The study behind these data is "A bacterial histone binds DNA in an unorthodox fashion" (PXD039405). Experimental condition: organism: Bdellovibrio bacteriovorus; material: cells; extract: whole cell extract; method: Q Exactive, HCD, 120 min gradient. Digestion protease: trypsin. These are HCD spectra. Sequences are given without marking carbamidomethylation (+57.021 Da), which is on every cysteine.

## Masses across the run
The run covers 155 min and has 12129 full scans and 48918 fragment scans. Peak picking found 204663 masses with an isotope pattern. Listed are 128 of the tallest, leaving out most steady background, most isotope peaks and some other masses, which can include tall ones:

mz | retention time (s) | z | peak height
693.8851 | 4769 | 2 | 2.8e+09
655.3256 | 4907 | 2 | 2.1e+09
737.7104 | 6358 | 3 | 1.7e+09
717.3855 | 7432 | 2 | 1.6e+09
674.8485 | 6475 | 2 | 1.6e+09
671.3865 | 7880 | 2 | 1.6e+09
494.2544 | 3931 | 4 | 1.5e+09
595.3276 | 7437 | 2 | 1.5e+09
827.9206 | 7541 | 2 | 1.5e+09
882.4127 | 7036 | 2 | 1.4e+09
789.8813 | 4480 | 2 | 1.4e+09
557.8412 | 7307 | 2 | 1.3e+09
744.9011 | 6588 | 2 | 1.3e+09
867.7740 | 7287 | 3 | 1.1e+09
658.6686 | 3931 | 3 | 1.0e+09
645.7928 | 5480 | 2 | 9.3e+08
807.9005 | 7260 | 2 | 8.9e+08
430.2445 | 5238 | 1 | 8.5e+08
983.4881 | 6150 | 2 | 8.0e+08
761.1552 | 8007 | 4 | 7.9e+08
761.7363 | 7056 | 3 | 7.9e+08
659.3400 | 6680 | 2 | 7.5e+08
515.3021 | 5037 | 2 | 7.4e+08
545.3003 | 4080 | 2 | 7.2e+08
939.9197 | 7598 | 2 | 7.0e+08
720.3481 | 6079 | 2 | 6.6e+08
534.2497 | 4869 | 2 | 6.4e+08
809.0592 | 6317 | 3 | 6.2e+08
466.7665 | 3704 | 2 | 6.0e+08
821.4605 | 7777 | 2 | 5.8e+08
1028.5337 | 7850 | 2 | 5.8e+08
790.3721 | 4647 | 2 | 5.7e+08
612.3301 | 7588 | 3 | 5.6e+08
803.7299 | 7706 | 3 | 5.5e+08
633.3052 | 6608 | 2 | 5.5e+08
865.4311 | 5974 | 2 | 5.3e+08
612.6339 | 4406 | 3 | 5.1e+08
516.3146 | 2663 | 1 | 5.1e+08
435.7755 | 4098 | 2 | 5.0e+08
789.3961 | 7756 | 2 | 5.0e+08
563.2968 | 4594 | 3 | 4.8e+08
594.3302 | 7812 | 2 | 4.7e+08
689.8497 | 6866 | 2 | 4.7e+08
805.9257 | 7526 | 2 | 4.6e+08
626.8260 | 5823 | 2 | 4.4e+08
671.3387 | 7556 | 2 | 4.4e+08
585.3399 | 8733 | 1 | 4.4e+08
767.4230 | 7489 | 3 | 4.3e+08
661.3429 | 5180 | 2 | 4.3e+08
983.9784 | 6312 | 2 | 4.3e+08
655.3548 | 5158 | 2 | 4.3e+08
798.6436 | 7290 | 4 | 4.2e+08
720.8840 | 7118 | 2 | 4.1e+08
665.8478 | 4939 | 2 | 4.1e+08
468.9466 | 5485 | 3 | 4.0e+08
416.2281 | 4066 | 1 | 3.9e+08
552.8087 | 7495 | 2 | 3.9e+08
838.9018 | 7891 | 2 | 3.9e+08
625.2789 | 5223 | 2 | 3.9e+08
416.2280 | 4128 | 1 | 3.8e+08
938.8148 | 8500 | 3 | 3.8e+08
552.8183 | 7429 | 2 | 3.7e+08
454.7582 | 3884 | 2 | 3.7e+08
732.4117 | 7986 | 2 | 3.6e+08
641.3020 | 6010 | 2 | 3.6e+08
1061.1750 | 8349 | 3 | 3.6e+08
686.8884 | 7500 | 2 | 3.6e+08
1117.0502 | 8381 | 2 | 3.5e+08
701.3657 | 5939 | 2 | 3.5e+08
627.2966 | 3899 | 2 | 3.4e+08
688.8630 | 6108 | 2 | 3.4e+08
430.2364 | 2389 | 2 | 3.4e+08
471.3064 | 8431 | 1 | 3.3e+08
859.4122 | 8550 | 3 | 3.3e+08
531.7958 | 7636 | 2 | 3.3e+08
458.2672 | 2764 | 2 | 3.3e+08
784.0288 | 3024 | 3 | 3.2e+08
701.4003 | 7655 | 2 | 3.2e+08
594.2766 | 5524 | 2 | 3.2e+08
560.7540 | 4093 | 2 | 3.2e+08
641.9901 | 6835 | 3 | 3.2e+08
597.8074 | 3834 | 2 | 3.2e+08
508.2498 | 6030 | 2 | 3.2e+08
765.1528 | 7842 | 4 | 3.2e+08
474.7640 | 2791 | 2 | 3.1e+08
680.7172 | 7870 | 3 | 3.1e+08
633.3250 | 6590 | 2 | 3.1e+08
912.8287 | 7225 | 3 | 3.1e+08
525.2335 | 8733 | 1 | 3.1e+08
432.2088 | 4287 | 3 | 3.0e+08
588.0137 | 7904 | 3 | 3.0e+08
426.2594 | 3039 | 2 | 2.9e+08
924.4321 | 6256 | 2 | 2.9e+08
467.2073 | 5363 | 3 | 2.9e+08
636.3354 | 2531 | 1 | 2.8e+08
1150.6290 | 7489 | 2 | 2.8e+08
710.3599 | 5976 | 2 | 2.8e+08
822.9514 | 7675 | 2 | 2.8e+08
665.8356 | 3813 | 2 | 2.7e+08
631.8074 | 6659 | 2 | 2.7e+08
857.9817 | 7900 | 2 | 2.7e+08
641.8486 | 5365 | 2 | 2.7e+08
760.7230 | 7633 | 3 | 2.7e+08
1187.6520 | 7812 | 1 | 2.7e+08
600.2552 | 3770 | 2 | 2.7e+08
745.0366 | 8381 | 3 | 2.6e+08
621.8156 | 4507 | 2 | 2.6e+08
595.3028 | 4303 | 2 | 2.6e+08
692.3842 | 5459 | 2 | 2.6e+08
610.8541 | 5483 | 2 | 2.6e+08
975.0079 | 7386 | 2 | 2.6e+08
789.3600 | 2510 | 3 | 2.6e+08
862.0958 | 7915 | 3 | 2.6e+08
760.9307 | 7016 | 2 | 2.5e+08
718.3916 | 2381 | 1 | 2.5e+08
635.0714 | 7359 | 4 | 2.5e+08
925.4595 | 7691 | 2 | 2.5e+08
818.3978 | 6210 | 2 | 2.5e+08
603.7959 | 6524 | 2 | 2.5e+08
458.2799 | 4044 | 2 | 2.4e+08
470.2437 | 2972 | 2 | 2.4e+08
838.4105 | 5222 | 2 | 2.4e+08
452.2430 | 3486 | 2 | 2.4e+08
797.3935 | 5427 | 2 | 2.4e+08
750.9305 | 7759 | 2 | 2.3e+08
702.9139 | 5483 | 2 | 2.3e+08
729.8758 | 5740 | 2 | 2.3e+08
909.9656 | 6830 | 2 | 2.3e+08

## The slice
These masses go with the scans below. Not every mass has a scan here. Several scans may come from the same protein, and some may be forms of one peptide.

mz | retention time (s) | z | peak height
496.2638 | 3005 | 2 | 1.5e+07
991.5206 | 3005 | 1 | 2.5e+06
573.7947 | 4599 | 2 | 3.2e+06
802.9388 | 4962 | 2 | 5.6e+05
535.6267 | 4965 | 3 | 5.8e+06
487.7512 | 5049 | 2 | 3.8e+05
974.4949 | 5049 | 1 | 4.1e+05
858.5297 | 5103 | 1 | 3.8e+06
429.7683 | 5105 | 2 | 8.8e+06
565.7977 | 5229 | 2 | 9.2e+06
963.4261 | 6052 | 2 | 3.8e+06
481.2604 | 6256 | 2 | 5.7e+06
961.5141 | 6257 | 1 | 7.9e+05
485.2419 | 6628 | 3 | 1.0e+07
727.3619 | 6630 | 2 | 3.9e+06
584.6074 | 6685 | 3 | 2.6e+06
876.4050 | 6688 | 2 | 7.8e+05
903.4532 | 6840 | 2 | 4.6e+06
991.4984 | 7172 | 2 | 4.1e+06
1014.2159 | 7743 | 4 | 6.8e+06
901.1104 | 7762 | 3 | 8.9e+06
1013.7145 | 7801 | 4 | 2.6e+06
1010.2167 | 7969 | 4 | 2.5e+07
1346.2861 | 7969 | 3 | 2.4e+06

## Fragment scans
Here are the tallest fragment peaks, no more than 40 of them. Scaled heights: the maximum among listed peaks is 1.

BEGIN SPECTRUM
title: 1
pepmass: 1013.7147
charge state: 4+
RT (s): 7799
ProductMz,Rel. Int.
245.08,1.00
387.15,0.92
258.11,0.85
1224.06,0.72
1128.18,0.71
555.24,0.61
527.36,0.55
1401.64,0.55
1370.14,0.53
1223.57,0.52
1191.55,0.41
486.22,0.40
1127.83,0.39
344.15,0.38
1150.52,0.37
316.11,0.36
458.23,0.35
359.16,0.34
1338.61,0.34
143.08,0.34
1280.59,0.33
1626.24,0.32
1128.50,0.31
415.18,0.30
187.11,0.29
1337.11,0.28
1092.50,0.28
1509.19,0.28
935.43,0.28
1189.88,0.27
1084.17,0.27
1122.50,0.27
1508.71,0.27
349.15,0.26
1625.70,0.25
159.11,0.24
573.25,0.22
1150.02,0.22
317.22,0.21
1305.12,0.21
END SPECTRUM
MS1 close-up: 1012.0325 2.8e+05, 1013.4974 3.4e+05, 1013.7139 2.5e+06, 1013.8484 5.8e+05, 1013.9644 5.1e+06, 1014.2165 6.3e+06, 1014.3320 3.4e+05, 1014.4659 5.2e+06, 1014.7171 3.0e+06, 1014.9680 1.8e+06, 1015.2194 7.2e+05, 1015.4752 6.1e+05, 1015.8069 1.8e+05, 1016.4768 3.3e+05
Leading candidate: AADEVSVMSFNVENLFDTTHDENRNDYTYM[+15.9949]PLAVK
Conf.: probable, 90%
Interpreted peaks: y3 = 317.22 | y3^2 = 159.11 | y5 = 527.36 | y18^2 = 1092.50 | y19^2 = 1150.02 | y22^2 = 1337.11 | y23^2 = 1401.64 | b2 = 143.08 | b3 = 258.11 | b4 = 387.15 | b5 = 486.22 | b6 = 573.25 | y22-CH4SO^2 = 1305.12 | b6-H2O = 555.24 | a4 = 359.16 | a5 = 458.23 | ADE internal = 316.11 | DEV internal = 344.15 | SFN internal = 349.15 | ADEV internal = 415.18 | y19^2 isotope = 1150.52

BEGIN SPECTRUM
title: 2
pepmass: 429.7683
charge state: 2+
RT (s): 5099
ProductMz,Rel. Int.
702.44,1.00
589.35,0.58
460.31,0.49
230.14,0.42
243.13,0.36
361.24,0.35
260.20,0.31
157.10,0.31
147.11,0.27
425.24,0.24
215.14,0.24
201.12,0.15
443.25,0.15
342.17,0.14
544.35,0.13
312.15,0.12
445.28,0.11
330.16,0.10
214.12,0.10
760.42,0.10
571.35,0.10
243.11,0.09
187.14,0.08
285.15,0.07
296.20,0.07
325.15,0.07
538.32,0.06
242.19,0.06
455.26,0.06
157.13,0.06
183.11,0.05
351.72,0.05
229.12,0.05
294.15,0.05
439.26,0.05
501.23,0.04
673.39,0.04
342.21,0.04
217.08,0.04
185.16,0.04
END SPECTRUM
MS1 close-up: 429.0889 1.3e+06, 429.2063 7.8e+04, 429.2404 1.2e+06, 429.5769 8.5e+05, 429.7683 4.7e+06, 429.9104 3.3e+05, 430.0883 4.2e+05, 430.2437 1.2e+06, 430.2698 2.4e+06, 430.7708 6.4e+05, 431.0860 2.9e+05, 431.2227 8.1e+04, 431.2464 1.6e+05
Leading candidate: GVLEVTLK
Conf.: confident, 99%
Interpreted peaks: y1 = 147.11 | y2 = 260.20 | y3 = 361.24 | y4 = 460.31 | y5 = 589.35 | y6 = 702.44 | y6^2 = 351.72 | b2 = 157.10 | y5-H2O = 571.35 | a3 = 242.19 | VT-H2O internal = 183.11 | TL-CO internal = 187.14 | VT internal = 201.12 | TL internal = 215.14 | EV internal = 229.12 | LE internal = 243.13 | EVT-H2O internal = 312.15 | EVT internal = 330.16 | LEVT internal = 443.25

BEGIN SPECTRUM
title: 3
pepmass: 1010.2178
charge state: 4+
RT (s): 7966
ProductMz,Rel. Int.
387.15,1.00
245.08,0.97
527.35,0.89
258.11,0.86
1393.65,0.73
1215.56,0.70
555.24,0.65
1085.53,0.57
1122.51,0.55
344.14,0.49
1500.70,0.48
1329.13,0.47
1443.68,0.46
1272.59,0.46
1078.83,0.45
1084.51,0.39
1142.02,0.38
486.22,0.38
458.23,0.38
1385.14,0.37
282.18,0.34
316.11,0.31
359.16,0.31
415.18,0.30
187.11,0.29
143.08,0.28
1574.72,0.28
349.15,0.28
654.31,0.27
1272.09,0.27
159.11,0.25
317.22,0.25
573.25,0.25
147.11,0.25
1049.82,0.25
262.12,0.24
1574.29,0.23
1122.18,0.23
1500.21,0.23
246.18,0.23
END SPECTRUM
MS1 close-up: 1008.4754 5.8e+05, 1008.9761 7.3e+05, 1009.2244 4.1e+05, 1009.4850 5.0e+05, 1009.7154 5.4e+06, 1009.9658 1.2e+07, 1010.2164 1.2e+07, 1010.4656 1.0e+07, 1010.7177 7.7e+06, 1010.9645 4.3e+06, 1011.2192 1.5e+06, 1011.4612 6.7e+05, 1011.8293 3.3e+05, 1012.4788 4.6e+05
Leading candidate: AADEVSVMSFNVENLFDTTHDENRNDYTYMPLAVK selected as M+2
Conf.: confident, 98%
Interpreted peaks: y1 = 147.11 | y2 = 246.18 | y3 = 317.22 | y3^2 = 159.11 | y5 = 527.35 | y18^2 = 1084.51 | y19^2 = 1142.02 | y20^2 = 1215.56 | y21^2 = 1272.09 | y22^2 = 1329.13 | y23^2 = 1393.65 | y25^2 = 1500.21 | y28^3 = 1122.18 | b2 = 143.08 | b3 = 258.11 | b4 = 387.15 | b5 = 486.22 | b6 = 573.25 | y23-NH3^2 = 1385.14 | b6-H2O = 555.24 | b7-H2O = 654.31 | a4 = 359.16 | a5 = 458.23 | VS internal = 187.11 | DE internal = 245.08 | FN internal = 262.12 | PLA internal = 282.18 | ADE internal = 316.11 | DEV internal = 344.14 | SFN internal = 349.15 | ADEV internal = 415.18 | y28^3 isotope = 1122.51 | y21^2 isotope = 1272.59 | y25^2 isotope = 1500.70

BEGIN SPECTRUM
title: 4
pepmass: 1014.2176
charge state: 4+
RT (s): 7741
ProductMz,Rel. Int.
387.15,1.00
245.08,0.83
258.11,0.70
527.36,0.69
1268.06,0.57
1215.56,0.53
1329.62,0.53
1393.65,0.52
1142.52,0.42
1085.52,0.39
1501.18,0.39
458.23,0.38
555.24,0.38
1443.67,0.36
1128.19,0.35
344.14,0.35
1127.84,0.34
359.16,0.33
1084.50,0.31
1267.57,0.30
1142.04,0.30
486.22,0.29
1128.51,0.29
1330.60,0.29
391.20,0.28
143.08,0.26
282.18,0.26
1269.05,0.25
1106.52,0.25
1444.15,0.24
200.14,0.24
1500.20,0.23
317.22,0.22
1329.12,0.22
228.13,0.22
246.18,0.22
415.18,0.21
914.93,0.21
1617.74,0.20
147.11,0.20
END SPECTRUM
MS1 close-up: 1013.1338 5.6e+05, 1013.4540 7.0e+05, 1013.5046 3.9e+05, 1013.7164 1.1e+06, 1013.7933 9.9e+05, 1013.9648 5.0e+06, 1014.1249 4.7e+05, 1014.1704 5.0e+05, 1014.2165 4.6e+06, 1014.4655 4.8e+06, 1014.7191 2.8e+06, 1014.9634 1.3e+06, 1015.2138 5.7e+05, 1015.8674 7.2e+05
Leading candidate: AADEVSVM[+15.9949]SFNVENLFDTTHDENRNDYTYMPLAVK selected as M+2
Conf.: probable, 90%
Interpreted peaks: y1 = 147.11 | y2 = 246.18 | y3 = 317.22 | y5 = 527.36 | y15^2 = 914.93 | y18^2 = 1084.50 | y20^2 = 1215.56 | y22^2 = 1329.12 | y23^2 = 1393.65 | y25^2 = 1500.20 | b2 = 143.08 | b3 = 258.11 | b4 = 387.15 | b5 = 486.22 | b6-H2O = 555.24 | a4 = 359.16 | a5 = 458.23 | NL-CO internal = 200.14 | NL internal = 228.13 | DE internal = 245.08 | PLA internal = 282.18 | DEV internal = 344.14 | ADEV internal = 415.18 | y22^2 isotope = 1329.62

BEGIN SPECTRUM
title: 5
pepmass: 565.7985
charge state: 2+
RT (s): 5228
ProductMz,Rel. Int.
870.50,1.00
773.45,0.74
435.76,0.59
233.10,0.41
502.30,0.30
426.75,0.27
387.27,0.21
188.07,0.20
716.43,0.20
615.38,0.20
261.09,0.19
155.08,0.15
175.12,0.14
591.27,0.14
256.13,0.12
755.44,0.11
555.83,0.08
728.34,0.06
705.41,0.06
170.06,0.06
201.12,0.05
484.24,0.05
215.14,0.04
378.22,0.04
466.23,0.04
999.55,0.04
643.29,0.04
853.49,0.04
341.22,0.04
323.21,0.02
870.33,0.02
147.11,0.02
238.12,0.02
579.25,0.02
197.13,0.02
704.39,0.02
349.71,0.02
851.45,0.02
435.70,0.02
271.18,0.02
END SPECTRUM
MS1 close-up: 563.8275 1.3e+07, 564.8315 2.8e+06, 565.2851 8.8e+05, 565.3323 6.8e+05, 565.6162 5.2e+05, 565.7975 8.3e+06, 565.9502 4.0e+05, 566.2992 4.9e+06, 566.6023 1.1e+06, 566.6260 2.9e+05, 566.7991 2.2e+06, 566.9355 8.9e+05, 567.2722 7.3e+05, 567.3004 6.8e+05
Leading candidate: MEPGTIDVIR
Conf.: confident, 99%
Interpreted peaks: y1 = 175.12 | y3 = 387.27 | y4 = 502.30 | y5 = 615.38 | y6 = 716.43 | y7 = 773.45 | y8 = 870.50 | y8^2 = 435.76 | y9 = 999.55 | b2 = 261.09 | y2-NH3 = 271.18 | y6-H2O^2 = 349.71 | y7-H2O = 755.44 | y7-H2O^2 = 378.22 | y8-H2O^2 = 426.75 | a2 = 233.10 | PG internal = 155.08 | TI-H2O internal = 197.13 | TI internal = 215.14 | PGT-H2O internal = 238.12 | PGT internal = 256.13 | PGTID internal = 484.24

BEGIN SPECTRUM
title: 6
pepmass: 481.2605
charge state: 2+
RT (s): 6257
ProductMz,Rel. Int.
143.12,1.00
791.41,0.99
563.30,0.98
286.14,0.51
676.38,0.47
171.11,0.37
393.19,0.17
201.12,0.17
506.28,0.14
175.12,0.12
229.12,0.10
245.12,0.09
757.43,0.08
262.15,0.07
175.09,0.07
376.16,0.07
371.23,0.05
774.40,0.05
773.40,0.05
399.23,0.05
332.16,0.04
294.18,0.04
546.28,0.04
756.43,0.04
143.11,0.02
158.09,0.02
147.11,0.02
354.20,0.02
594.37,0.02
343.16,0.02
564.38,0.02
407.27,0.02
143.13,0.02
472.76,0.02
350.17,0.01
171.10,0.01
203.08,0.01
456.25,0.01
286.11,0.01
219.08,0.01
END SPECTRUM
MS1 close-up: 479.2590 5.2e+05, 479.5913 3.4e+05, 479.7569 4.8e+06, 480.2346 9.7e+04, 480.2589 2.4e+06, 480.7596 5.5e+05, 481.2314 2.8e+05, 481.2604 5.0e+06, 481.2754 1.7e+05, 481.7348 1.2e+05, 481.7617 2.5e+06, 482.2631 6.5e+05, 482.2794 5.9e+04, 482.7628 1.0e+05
Leading candidate: GIDLGLMSR
Conf.: confident, 99%
Interpreted peaks: y1 = 175.12 | y2 = 262.15 | y3 = 393.19 | y4 = 506.28 | y5 = 563.30 | y6 = 676.38 | y7 = 791.41 | b2 = 171.11 | b3 = 286.14 | b4 = 399.23 | b5 = 456.25 | y1-NH3 = 158.09 | y2-NH3 = 245.12 | y3-NH3 = 376.16 | y7-H2O = 773.40 | a2 = 143.12 | a4 = 371.23 | ID-CO internal = 201.12 | MS internal = 219.08 | ID internal = 229.12 | LMS internal = 332.16

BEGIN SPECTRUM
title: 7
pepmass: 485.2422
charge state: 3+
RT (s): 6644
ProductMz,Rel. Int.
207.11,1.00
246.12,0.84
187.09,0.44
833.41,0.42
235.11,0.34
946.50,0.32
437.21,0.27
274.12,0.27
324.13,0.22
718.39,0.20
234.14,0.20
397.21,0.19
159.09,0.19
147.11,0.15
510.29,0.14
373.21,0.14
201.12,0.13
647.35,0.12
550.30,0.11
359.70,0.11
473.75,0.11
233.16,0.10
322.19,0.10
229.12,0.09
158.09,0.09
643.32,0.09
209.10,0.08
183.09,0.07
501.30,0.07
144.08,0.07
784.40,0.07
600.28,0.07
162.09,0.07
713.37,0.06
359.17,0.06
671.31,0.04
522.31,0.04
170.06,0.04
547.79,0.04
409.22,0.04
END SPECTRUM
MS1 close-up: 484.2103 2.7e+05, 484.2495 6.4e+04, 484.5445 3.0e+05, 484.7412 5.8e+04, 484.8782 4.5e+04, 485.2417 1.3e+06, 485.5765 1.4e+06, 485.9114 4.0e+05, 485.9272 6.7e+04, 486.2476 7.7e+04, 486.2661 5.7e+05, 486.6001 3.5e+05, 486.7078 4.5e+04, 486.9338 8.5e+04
Leading candidate: SWSFLDAHIYSK
Conf.: confident, 99%
Interpreted peaks: y1 = 147.11 | y2 = 234.14 | y3 = 397.21 | y4 = 510.29 | y5 = 647.35 | y6 = 718.39 | y6^2 = 359.70 | y7 = 833.41 | y8 = 946.50 | y8^2 = 473.75 | b2 = 274.12 | a2 = 246.12 | LD-CO internal = 201.12 | SF-CO internal = 207.11 | AH internal = 209.10 | LD internal = 229.12 | SF internal = 235.11 | AHI internal = 322.19 | DAH internal = 324.13 | LDAH internal = 437.21 | W immonium = 159.09

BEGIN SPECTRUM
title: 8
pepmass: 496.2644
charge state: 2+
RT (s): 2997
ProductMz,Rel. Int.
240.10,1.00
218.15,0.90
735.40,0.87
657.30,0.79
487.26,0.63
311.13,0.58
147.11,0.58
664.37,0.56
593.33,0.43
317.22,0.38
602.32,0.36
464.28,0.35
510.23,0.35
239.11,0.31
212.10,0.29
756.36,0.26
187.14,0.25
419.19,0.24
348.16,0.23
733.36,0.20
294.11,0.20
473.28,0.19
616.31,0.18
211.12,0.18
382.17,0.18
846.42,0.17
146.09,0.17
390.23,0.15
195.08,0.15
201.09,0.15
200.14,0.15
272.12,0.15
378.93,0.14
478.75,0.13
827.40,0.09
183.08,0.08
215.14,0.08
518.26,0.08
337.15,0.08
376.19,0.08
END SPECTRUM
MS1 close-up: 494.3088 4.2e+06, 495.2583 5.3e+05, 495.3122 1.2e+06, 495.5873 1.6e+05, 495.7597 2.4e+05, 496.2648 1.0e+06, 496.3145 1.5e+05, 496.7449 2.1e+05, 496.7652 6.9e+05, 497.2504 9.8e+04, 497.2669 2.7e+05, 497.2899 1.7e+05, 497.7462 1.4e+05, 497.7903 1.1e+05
Leading candidate: QQAAEFVAK
Conf.: confident, 99%
Interpreted peaks: y1 = 147.11 | y2 = 218.15 | y3 = 317.22 | y4 = 464.28 | y5 = 593.33 | y6 = 664.37 | y7 = 735.40 | y2-H2O = 200.14 | b2-H2O = 239.11 | b2-NH3 = 240.10 | b3-NH3 = 311.13 | b4-NH3 = 382.17 | b5-H2O = 510.23 | b6-H2O = 657.30 | b7-H2O = 756.36 | b8-H2O = 827.40 | precursor-H2O^2 = 487.26 | AE-H2O internal = 183.08 | AE internal = 201.09 | AAE internal = 272.12 | AEF internal = 348.16 | EFV internal = 376.19

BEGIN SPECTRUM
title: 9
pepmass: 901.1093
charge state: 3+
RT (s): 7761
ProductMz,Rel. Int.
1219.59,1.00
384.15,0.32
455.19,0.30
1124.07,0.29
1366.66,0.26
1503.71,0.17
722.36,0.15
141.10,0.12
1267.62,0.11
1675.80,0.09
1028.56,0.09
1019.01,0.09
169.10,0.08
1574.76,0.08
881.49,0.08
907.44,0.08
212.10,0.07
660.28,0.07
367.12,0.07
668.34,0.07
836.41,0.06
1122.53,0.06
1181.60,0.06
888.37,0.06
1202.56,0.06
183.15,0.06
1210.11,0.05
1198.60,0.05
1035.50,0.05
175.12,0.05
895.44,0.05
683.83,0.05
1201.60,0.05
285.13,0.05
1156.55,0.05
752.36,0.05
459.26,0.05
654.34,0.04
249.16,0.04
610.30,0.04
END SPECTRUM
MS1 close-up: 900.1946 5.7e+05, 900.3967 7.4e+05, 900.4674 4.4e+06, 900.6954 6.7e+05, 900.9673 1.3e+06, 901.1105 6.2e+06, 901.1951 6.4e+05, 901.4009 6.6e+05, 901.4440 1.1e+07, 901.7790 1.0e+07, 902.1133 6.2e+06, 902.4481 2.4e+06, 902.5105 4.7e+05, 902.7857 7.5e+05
Leading candidate: APNGDPITFLTAHFPSQANPTYWR
Conf.: confident, 99%
Interpreted peaks: y1 = 175.12 | y5 = 722.36 | y6 = 836.41 | y7 = 907.44 | y8 = 1035.50 | y9 = 1122.53 | y10 = 1219.59 | y10^2 = 610.30 | y11 = 1366.66 | y11^2 = 683.83 | y12 = 1503.71 | y12^2 = 752.36 | y13 = 1574.76 | y14 = 1675.80 | y17^2 = 1019.01 | y19^2 = 1124.07 | y20^2 = 1181.60 | y21^2 = 1210.11 | b2 = 169.10 | b5 = 455.19 | b12 = 1198.60 | b13^2 = 668.34 | y10-NH3 = 1202.56 | a2 = 141.10 | precursor-NH3^3 = 895.44 | PN internal = 212.10 | HF internal = 285.13 | PNGD internal = 384.15 | PITF internal = 459.26

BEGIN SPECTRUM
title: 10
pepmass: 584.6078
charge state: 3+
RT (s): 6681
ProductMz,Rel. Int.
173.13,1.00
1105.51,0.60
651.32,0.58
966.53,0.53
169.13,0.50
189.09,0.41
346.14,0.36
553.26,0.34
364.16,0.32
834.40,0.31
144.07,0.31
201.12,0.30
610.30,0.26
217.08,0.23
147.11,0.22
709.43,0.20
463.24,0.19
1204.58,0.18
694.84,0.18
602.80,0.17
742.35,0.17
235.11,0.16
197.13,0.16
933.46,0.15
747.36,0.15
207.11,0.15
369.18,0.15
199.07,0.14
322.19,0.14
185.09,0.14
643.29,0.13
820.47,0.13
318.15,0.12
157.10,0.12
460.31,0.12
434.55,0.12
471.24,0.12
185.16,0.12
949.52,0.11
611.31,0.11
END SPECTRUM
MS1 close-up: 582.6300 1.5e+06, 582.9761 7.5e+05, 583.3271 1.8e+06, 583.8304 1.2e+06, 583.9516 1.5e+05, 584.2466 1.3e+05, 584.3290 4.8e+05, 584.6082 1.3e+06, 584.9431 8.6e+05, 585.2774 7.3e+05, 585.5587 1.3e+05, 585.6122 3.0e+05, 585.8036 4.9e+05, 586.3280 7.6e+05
Leading candidate: DTFSPVGDVSHFVGCK
Conf.: confident, 99%
Interpreted peaks: y1 = 147.11 | y3 = 364.16 | y4 = 463.24 | y5 = 610.30 | y6 = 747.36 | y7 = 834.40 | y8 = 933.46 | y10 = 1105.51 | y10^2 = 553.26 | y11 = 1204.58 | y11^2 = 602.80 | y12^2 = 651.32 | b2 = 217.08 | b2-H2O = 199.07 | b3-H2O = 346.14 | a2 = 189.09 | VG internal = 157.10 | PV-CO internal = 169.13 | SP internal = 185.09 | PV internal = 197.13 | FS-CO internal = 207.11 | FS internal = 235.11 | PVGD internal = 369.18

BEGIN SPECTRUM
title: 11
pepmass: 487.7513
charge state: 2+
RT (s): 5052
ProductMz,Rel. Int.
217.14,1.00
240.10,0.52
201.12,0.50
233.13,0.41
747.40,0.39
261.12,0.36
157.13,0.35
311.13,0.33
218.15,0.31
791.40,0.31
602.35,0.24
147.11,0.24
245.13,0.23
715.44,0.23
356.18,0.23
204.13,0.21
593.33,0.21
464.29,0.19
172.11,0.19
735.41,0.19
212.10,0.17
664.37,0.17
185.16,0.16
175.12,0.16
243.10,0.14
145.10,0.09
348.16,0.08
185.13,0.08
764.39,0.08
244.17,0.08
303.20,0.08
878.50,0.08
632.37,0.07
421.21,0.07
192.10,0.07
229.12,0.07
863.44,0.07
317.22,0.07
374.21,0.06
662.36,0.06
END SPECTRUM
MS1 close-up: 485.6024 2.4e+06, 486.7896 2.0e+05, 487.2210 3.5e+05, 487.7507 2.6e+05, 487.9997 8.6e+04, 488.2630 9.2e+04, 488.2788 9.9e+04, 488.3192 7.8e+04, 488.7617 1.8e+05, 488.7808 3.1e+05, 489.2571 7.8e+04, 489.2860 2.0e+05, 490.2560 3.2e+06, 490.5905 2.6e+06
Compared with scan 8, the neutral mass is about 17.03 Da lighter. Shared peaks include that scan's y1, y2, y3, y4, y5, y6 and y7.
Leading candidate: [-17.0265]-QQAAEFVAK
Conf.: confident, 99%
Interpreted peaks: y1 = 147.11 | y2 = 218.15 | y3 = 317.22 | y4 = 464.29 | y5 = 593.33 | y6 = 664.37 | y7 = 735.41 | b2 = 240.10 | b3 = 311.13 | y2-NH3 = 201.12 | a2 = 212.10 | AEF internal = 348.16

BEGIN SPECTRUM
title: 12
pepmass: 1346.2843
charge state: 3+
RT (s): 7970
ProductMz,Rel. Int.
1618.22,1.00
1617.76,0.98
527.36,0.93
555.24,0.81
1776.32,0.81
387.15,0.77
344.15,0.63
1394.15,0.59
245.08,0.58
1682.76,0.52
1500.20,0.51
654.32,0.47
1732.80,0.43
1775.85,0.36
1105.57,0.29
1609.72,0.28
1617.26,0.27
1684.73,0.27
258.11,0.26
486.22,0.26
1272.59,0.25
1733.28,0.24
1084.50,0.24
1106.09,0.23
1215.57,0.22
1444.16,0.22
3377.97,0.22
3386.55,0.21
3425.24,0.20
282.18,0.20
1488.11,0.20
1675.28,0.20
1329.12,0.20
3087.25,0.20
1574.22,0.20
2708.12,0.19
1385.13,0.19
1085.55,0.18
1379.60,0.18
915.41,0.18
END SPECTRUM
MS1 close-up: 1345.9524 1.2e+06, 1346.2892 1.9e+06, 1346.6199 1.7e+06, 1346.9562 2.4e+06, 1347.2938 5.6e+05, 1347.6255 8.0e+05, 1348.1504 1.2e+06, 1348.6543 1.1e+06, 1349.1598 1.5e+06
Leading candidate: AADEVSVMSFNVENLFDTTHDENRNDYTYMPLAVK selected as M+1
Conf.: likely, 70%
Also possible: AADEVSVMSFNVENLFDTTHDENRN[+0.9840]DYTYMPLAVK [unlikely, 5%]; none of these [unlikely, 25%]
A deamidated peptide is hard to tell from a heavier isotope of the unmodified one.
Interpreted peaks (best match): y5 = 527.36 | y18^2 = 1084.50 | y20^2 = 1215.57 | y22^2 = 1329.12 | y25^2 = 1500.20 | y27^2 = 1617.26 | y28^2 = 1682.76 | y30^2 = 1775.85 | b3 = 258.11 | b4 = 387.15 | b5 = 486.22 | b13 = 1379.60 | y23-NH3^2 = 1385.13 | b6-H2O = 555.24 | b7-H2O = 654.32 | DE internal = 245.08 | PLA internal = 282.18 | DEV internal = 344.15 | y27^2 isotope = 1617.76

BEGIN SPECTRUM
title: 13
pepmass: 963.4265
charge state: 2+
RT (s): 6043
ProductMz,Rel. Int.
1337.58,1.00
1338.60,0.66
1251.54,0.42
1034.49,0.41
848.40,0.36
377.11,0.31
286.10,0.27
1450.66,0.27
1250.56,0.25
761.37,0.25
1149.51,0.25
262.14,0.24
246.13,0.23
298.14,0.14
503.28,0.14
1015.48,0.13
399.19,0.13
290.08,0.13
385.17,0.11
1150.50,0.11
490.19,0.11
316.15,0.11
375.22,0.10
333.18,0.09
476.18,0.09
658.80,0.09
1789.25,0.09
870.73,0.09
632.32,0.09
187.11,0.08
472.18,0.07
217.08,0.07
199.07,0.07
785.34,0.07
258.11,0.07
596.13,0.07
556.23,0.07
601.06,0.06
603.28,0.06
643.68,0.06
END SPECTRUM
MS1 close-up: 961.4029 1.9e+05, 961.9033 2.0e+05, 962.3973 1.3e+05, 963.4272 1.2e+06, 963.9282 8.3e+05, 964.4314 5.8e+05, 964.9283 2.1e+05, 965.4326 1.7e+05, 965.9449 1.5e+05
Leading candidate: VSECLSTDWSEEQLDK
Conf.: confident, 99%
Interpreted peaks: y2 = 262.14 | y3 = 375.22 | y4 = 503.28 | y5 = 632.32 | y6 = 761.37 | y7 = 848.40 | y8 = 1034.49 | y9 = 1149.51 | y10 = 1250.56 | y11 = 1337.58 | y12 = 1450.66 | b2 = 187.11 | b3 = 316.15 | b4 = 476.18 | b3-H2O = 298.14 | SE-H2O internal = 199.07 | SE internal = 217.08 | EQ internal = 258.11 | EC internal = 290.08 | SEC internal = 377.11 | SECL internal = 490.19

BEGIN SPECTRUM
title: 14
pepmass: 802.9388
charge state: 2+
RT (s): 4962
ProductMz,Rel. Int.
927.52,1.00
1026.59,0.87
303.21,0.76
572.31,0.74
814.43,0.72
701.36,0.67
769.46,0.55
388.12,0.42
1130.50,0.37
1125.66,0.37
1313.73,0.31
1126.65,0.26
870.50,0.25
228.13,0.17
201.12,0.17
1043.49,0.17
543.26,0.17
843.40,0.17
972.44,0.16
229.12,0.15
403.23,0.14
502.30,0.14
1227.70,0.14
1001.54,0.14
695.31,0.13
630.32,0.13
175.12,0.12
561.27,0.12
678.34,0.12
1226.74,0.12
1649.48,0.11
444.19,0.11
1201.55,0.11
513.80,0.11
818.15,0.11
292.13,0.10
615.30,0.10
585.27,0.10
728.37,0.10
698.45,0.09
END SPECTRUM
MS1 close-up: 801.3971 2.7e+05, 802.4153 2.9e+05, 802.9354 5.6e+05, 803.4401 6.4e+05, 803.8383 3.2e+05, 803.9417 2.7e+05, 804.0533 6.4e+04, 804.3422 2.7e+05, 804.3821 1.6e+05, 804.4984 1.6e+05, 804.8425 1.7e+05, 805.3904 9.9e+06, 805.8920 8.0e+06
Leading candidate: AGYSTVVLIEGPDKR
Conf.: confident, 99%
Interpreted peaks: y1 = 175.12 | y2 = 303.21 | y5 = 572.31 | y6 = 701.36 | y7 = 814.43 | y8 = 927.52 | y9 = 1026.59 | y9^2 = 513.80 | y10 = 1125.66 | y12 = 1313.73 | b3 = 292.13 | b7 = 678.34 | b6-H2O = 561.27 | TV internal = 201.12
Looks chimeric with: EVVQM[+15.9949]MTPAVVAANK, charge 2, m/z 802.41; its peaks: b2 = 229.12 | y4 = 403.23 | y5 = 502.30 | y8 = 769.46 | y9 = 870.50 | y10 = 1001.54

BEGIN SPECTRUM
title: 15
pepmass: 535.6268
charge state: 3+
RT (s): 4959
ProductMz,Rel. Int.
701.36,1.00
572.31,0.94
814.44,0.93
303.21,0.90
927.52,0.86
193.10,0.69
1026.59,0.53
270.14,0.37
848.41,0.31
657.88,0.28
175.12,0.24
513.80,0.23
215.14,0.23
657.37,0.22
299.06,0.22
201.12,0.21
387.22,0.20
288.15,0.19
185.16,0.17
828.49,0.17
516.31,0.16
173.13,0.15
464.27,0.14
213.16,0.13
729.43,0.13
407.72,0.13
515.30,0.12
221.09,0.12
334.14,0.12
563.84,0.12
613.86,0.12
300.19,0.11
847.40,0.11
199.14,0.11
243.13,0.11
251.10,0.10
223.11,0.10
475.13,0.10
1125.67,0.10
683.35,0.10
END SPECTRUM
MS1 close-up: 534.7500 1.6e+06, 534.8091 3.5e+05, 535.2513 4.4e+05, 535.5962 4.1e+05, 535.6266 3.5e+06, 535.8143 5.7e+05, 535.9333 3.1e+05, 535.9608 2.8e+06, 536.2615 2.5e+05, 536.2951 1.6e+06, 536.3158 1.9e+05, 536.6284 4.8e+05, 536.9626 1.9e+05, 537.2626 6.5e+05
Same neutral mass as scan 14, at another charge and at about the same time. Recurring here: scan 14's y2, y5, y6, y7, y8, y9, y9^2 and y10.
Leading candidate: AGYSTVVLIEGPDKR
Conf.: confident, 99%
Interpreted peaks: y1 = 175.12 | y2 = 303.21 | y4 = 515.30 | y5 = 572.31 | y6 = 701.36 | y7 = 814.44 | y7^2 = 407.72 | y8 = 927.52 | y9 = 1026.59 | y9^2 = 513.80 | y10 = 1125.67 | y11^2 = 613.86 | y12^2 = 657.37 | y6-H2O = 683.35 | TV-CO internal = 173.13 | VL-CO internal = 185.16 | GY-CO internal = 193.10 | VV internal = 199.14 | TV internal = 201.12 | VL internal = 213.16 | IE-CO internal = 215.14 | GY internal = 221.09 | YS-CO internal = 223.11 | IE internal = 243.13 | YS internal = 251.10 | STV-H2O internal = 270.14 | STV internal = 288.15 | TVV internal = 300.19 | STVV internal = 387.22 | y12^2 isotope = 657.88

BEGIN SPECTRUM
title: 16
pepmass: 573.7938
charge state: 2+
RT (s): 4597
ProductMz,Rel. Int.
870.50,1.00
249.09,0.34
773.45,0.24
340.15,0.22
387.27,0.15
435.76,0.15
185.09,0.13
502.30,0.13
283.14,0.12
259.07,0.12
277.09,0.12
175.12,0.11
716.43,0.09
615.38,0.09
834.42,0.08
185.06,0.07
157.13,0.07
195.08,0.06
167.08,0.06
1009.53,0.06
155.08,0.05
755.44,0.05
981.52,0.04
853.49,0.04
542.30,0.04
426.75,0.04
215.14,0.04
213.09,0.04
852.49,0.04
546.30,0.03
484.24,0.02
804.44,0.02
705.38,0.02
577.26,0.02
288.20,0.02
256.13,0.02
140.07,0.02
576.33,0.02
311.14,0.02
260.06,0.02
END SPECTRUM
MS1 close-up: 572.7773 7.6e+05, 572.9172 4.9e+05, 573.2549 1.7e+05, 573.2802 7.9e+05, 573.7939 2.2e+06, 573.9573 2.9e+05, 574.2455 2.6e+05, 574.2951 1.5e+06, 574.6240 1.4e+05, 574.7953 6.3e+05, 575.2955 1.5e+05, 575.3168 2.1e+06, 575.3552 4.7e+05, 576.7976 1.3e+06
Against scan 5, this peptide measures about 15.99 Da heavier. Recurring here: scan 5's y1, y3, y4, y5, y6, y7, y8 and y8^2. Shifted by that mass: that scan's b2 to 277.09.
Leading candidate: M[+15.9949]EPGTIDVIR
Conf.: confident, 99%
Interpreted peaks: y1 = 175.12 | y2 = 288.20 | y3 = 387.27 | y4 = 502.30 | y5 = 615.38 | y6 = 716.43 | y7 = 773.45 | y8 = 870.50 | y8^2 = 435.76 | b2 = 277.09 | y7-H2O = 755.44 | y8-H2O = 852.49 | y8-H2O^2 = 426.75 | b2-CH4SO = 213.09 | b2-H2O = 259.07 | a2 = 249.09 | PG internal = 155.08 | TI internal = 215.14 | PGT internal = 256.13 | PGTID internal = 484.24

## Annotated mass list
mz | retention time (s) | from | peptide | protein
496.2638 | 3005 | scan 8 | QQAAEFVAK | Endonuclease/exonuclease/phosphatase domain-containing protein (Q6MKM8)
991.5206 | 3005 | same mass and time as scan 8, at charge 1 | QQAAEFVAK | Endonuclease/exonuclease/phosphatase domain-containing protein (Q6MKM8)
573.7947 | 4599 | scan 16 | M[+15.9949]EPGTIDVIR | Endonuclease/exonuclease/phosphatase domain-containing protein (Q6MKM8)
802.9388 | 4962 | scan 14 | AGYSTVVLIEGPDKR | Endonuclease/exonuclease/phosphatase domain-containing protein (Q6MKM8)
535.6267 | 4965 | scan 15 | AGYSTVVLIEGPDKR | Endonuclease/exonuclease/phosphatase domain-containing protein (Q6MKM8)
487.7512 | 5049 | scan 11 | [-17.0265]-QQAAEFVAK | Endonuclease/exonuclease/phosphatase domain-containing protein (Q6MKM8)
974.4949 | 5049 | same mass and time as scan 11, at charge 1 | [-17.0265]-QQAAEFVAK | Endonuclease/exonuclease/phosphatase domain-containing protein (Q6MKM8)
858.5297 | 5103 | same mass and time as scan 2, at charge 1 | GVLEVTLK | Endonuclease/exonuclease/phosphatase domain-containing protein (Q6MKM8)
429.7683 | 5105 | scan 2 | GVLEVTLK | Endonuclease/exonuclease/phosphatase domain-containing protein (Q6MKM8)
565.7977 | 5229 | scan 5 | MEPGTIDVIR | Endonuclease/exonuclease/phosphatase domain-containing protein (Q6MKM8)
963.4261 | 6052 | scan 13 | VSECLSTDWSEEQLDK | Endonuclease/exonuclease/phosphatase domain-containing protein (Q6MKM8)
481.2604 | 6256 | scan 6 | GIDLGLMSR | Endonuclease/exonuclease/phosphatase domain-containing protein (Q6MKM8)
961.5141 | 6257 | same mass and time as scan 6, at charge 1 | GIDLGLMSR | Endonuclease/exonuclease/phosphatase domain-containing protein (Q6MKM8)
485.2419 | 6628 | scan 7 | SWSFLDAHIYSK | Endonuclease/exonuclease/phosphatase domain-containing protein (Q6MKM8)
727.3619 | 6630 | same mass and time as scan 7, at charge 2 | SWSFLDAHIYSK | Endonuclease/exonuclease/phosphatase domain-containing protein (Q6MKM8)
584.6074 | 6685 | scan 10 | DTFSPVGDVSHFVGCK | Endonuclease/exonuclease/phosphatase domain-containing protein (Q6MKM8)
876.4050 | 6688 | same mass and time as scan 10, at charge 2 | DTFSPVGDVSHFVGCK | Endonuclease/exonuclease/phosphatase domain-containing protein (Q6MKM8)
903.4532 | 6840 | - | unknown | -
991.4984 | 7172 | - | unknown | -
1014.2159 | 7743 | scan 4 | AADEVSVM[+15.9949]SFNVENLFDTTHDENRNDYTYMPLAVK selected as M+2 | Endonuclease/exonuclease/phosphatase domain-containing protein (Q6MKM8)
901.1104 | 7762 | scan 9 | APNGDPITFLTAHFPSQANPTYWR | Endonuclease/exonuclease/phosphatase domain-containing protein (Q6MKM8)
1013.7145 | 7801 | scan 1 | AADEVSVMSFNVENLFDTTHDENRNDYTYM[+15.9949]PLAVK | Endonuclease/exonuclease/phosphatase domain-containing protein (Q6MKM8)
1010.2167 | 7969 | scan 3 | AADEVSVMSFNVENLFDTTHDENRNDYTYMPLAVK selected as M+2 | Endonuclease/exonuclease/phosphatase domain-containing protein (Q6MKM8)
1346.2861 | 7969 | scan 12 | AADEVSVMSFNVENLFDTTHDENRNDYTYMPLAVK selected as M+1 (uncertain) | Endonuclease/exonuclease/phosphatase domain-containing protein (Q6MKM8), if the peptide is right

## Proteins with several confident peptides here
- Scans 1, 2, 3, 4, 5, 6, 7, 8, 9, 10, 11, 13, 14, 15 and 16: 10 peptides of Endonuclease/exonuclease/phosphatase domain-containing protein (Bd2360, Q6MKM8). These scans cover residues 37-71, 91-106, 148-171, 201-241, 273-288, 299-310 and 322-331 of its 395 residues. Scan 12 may belong here too.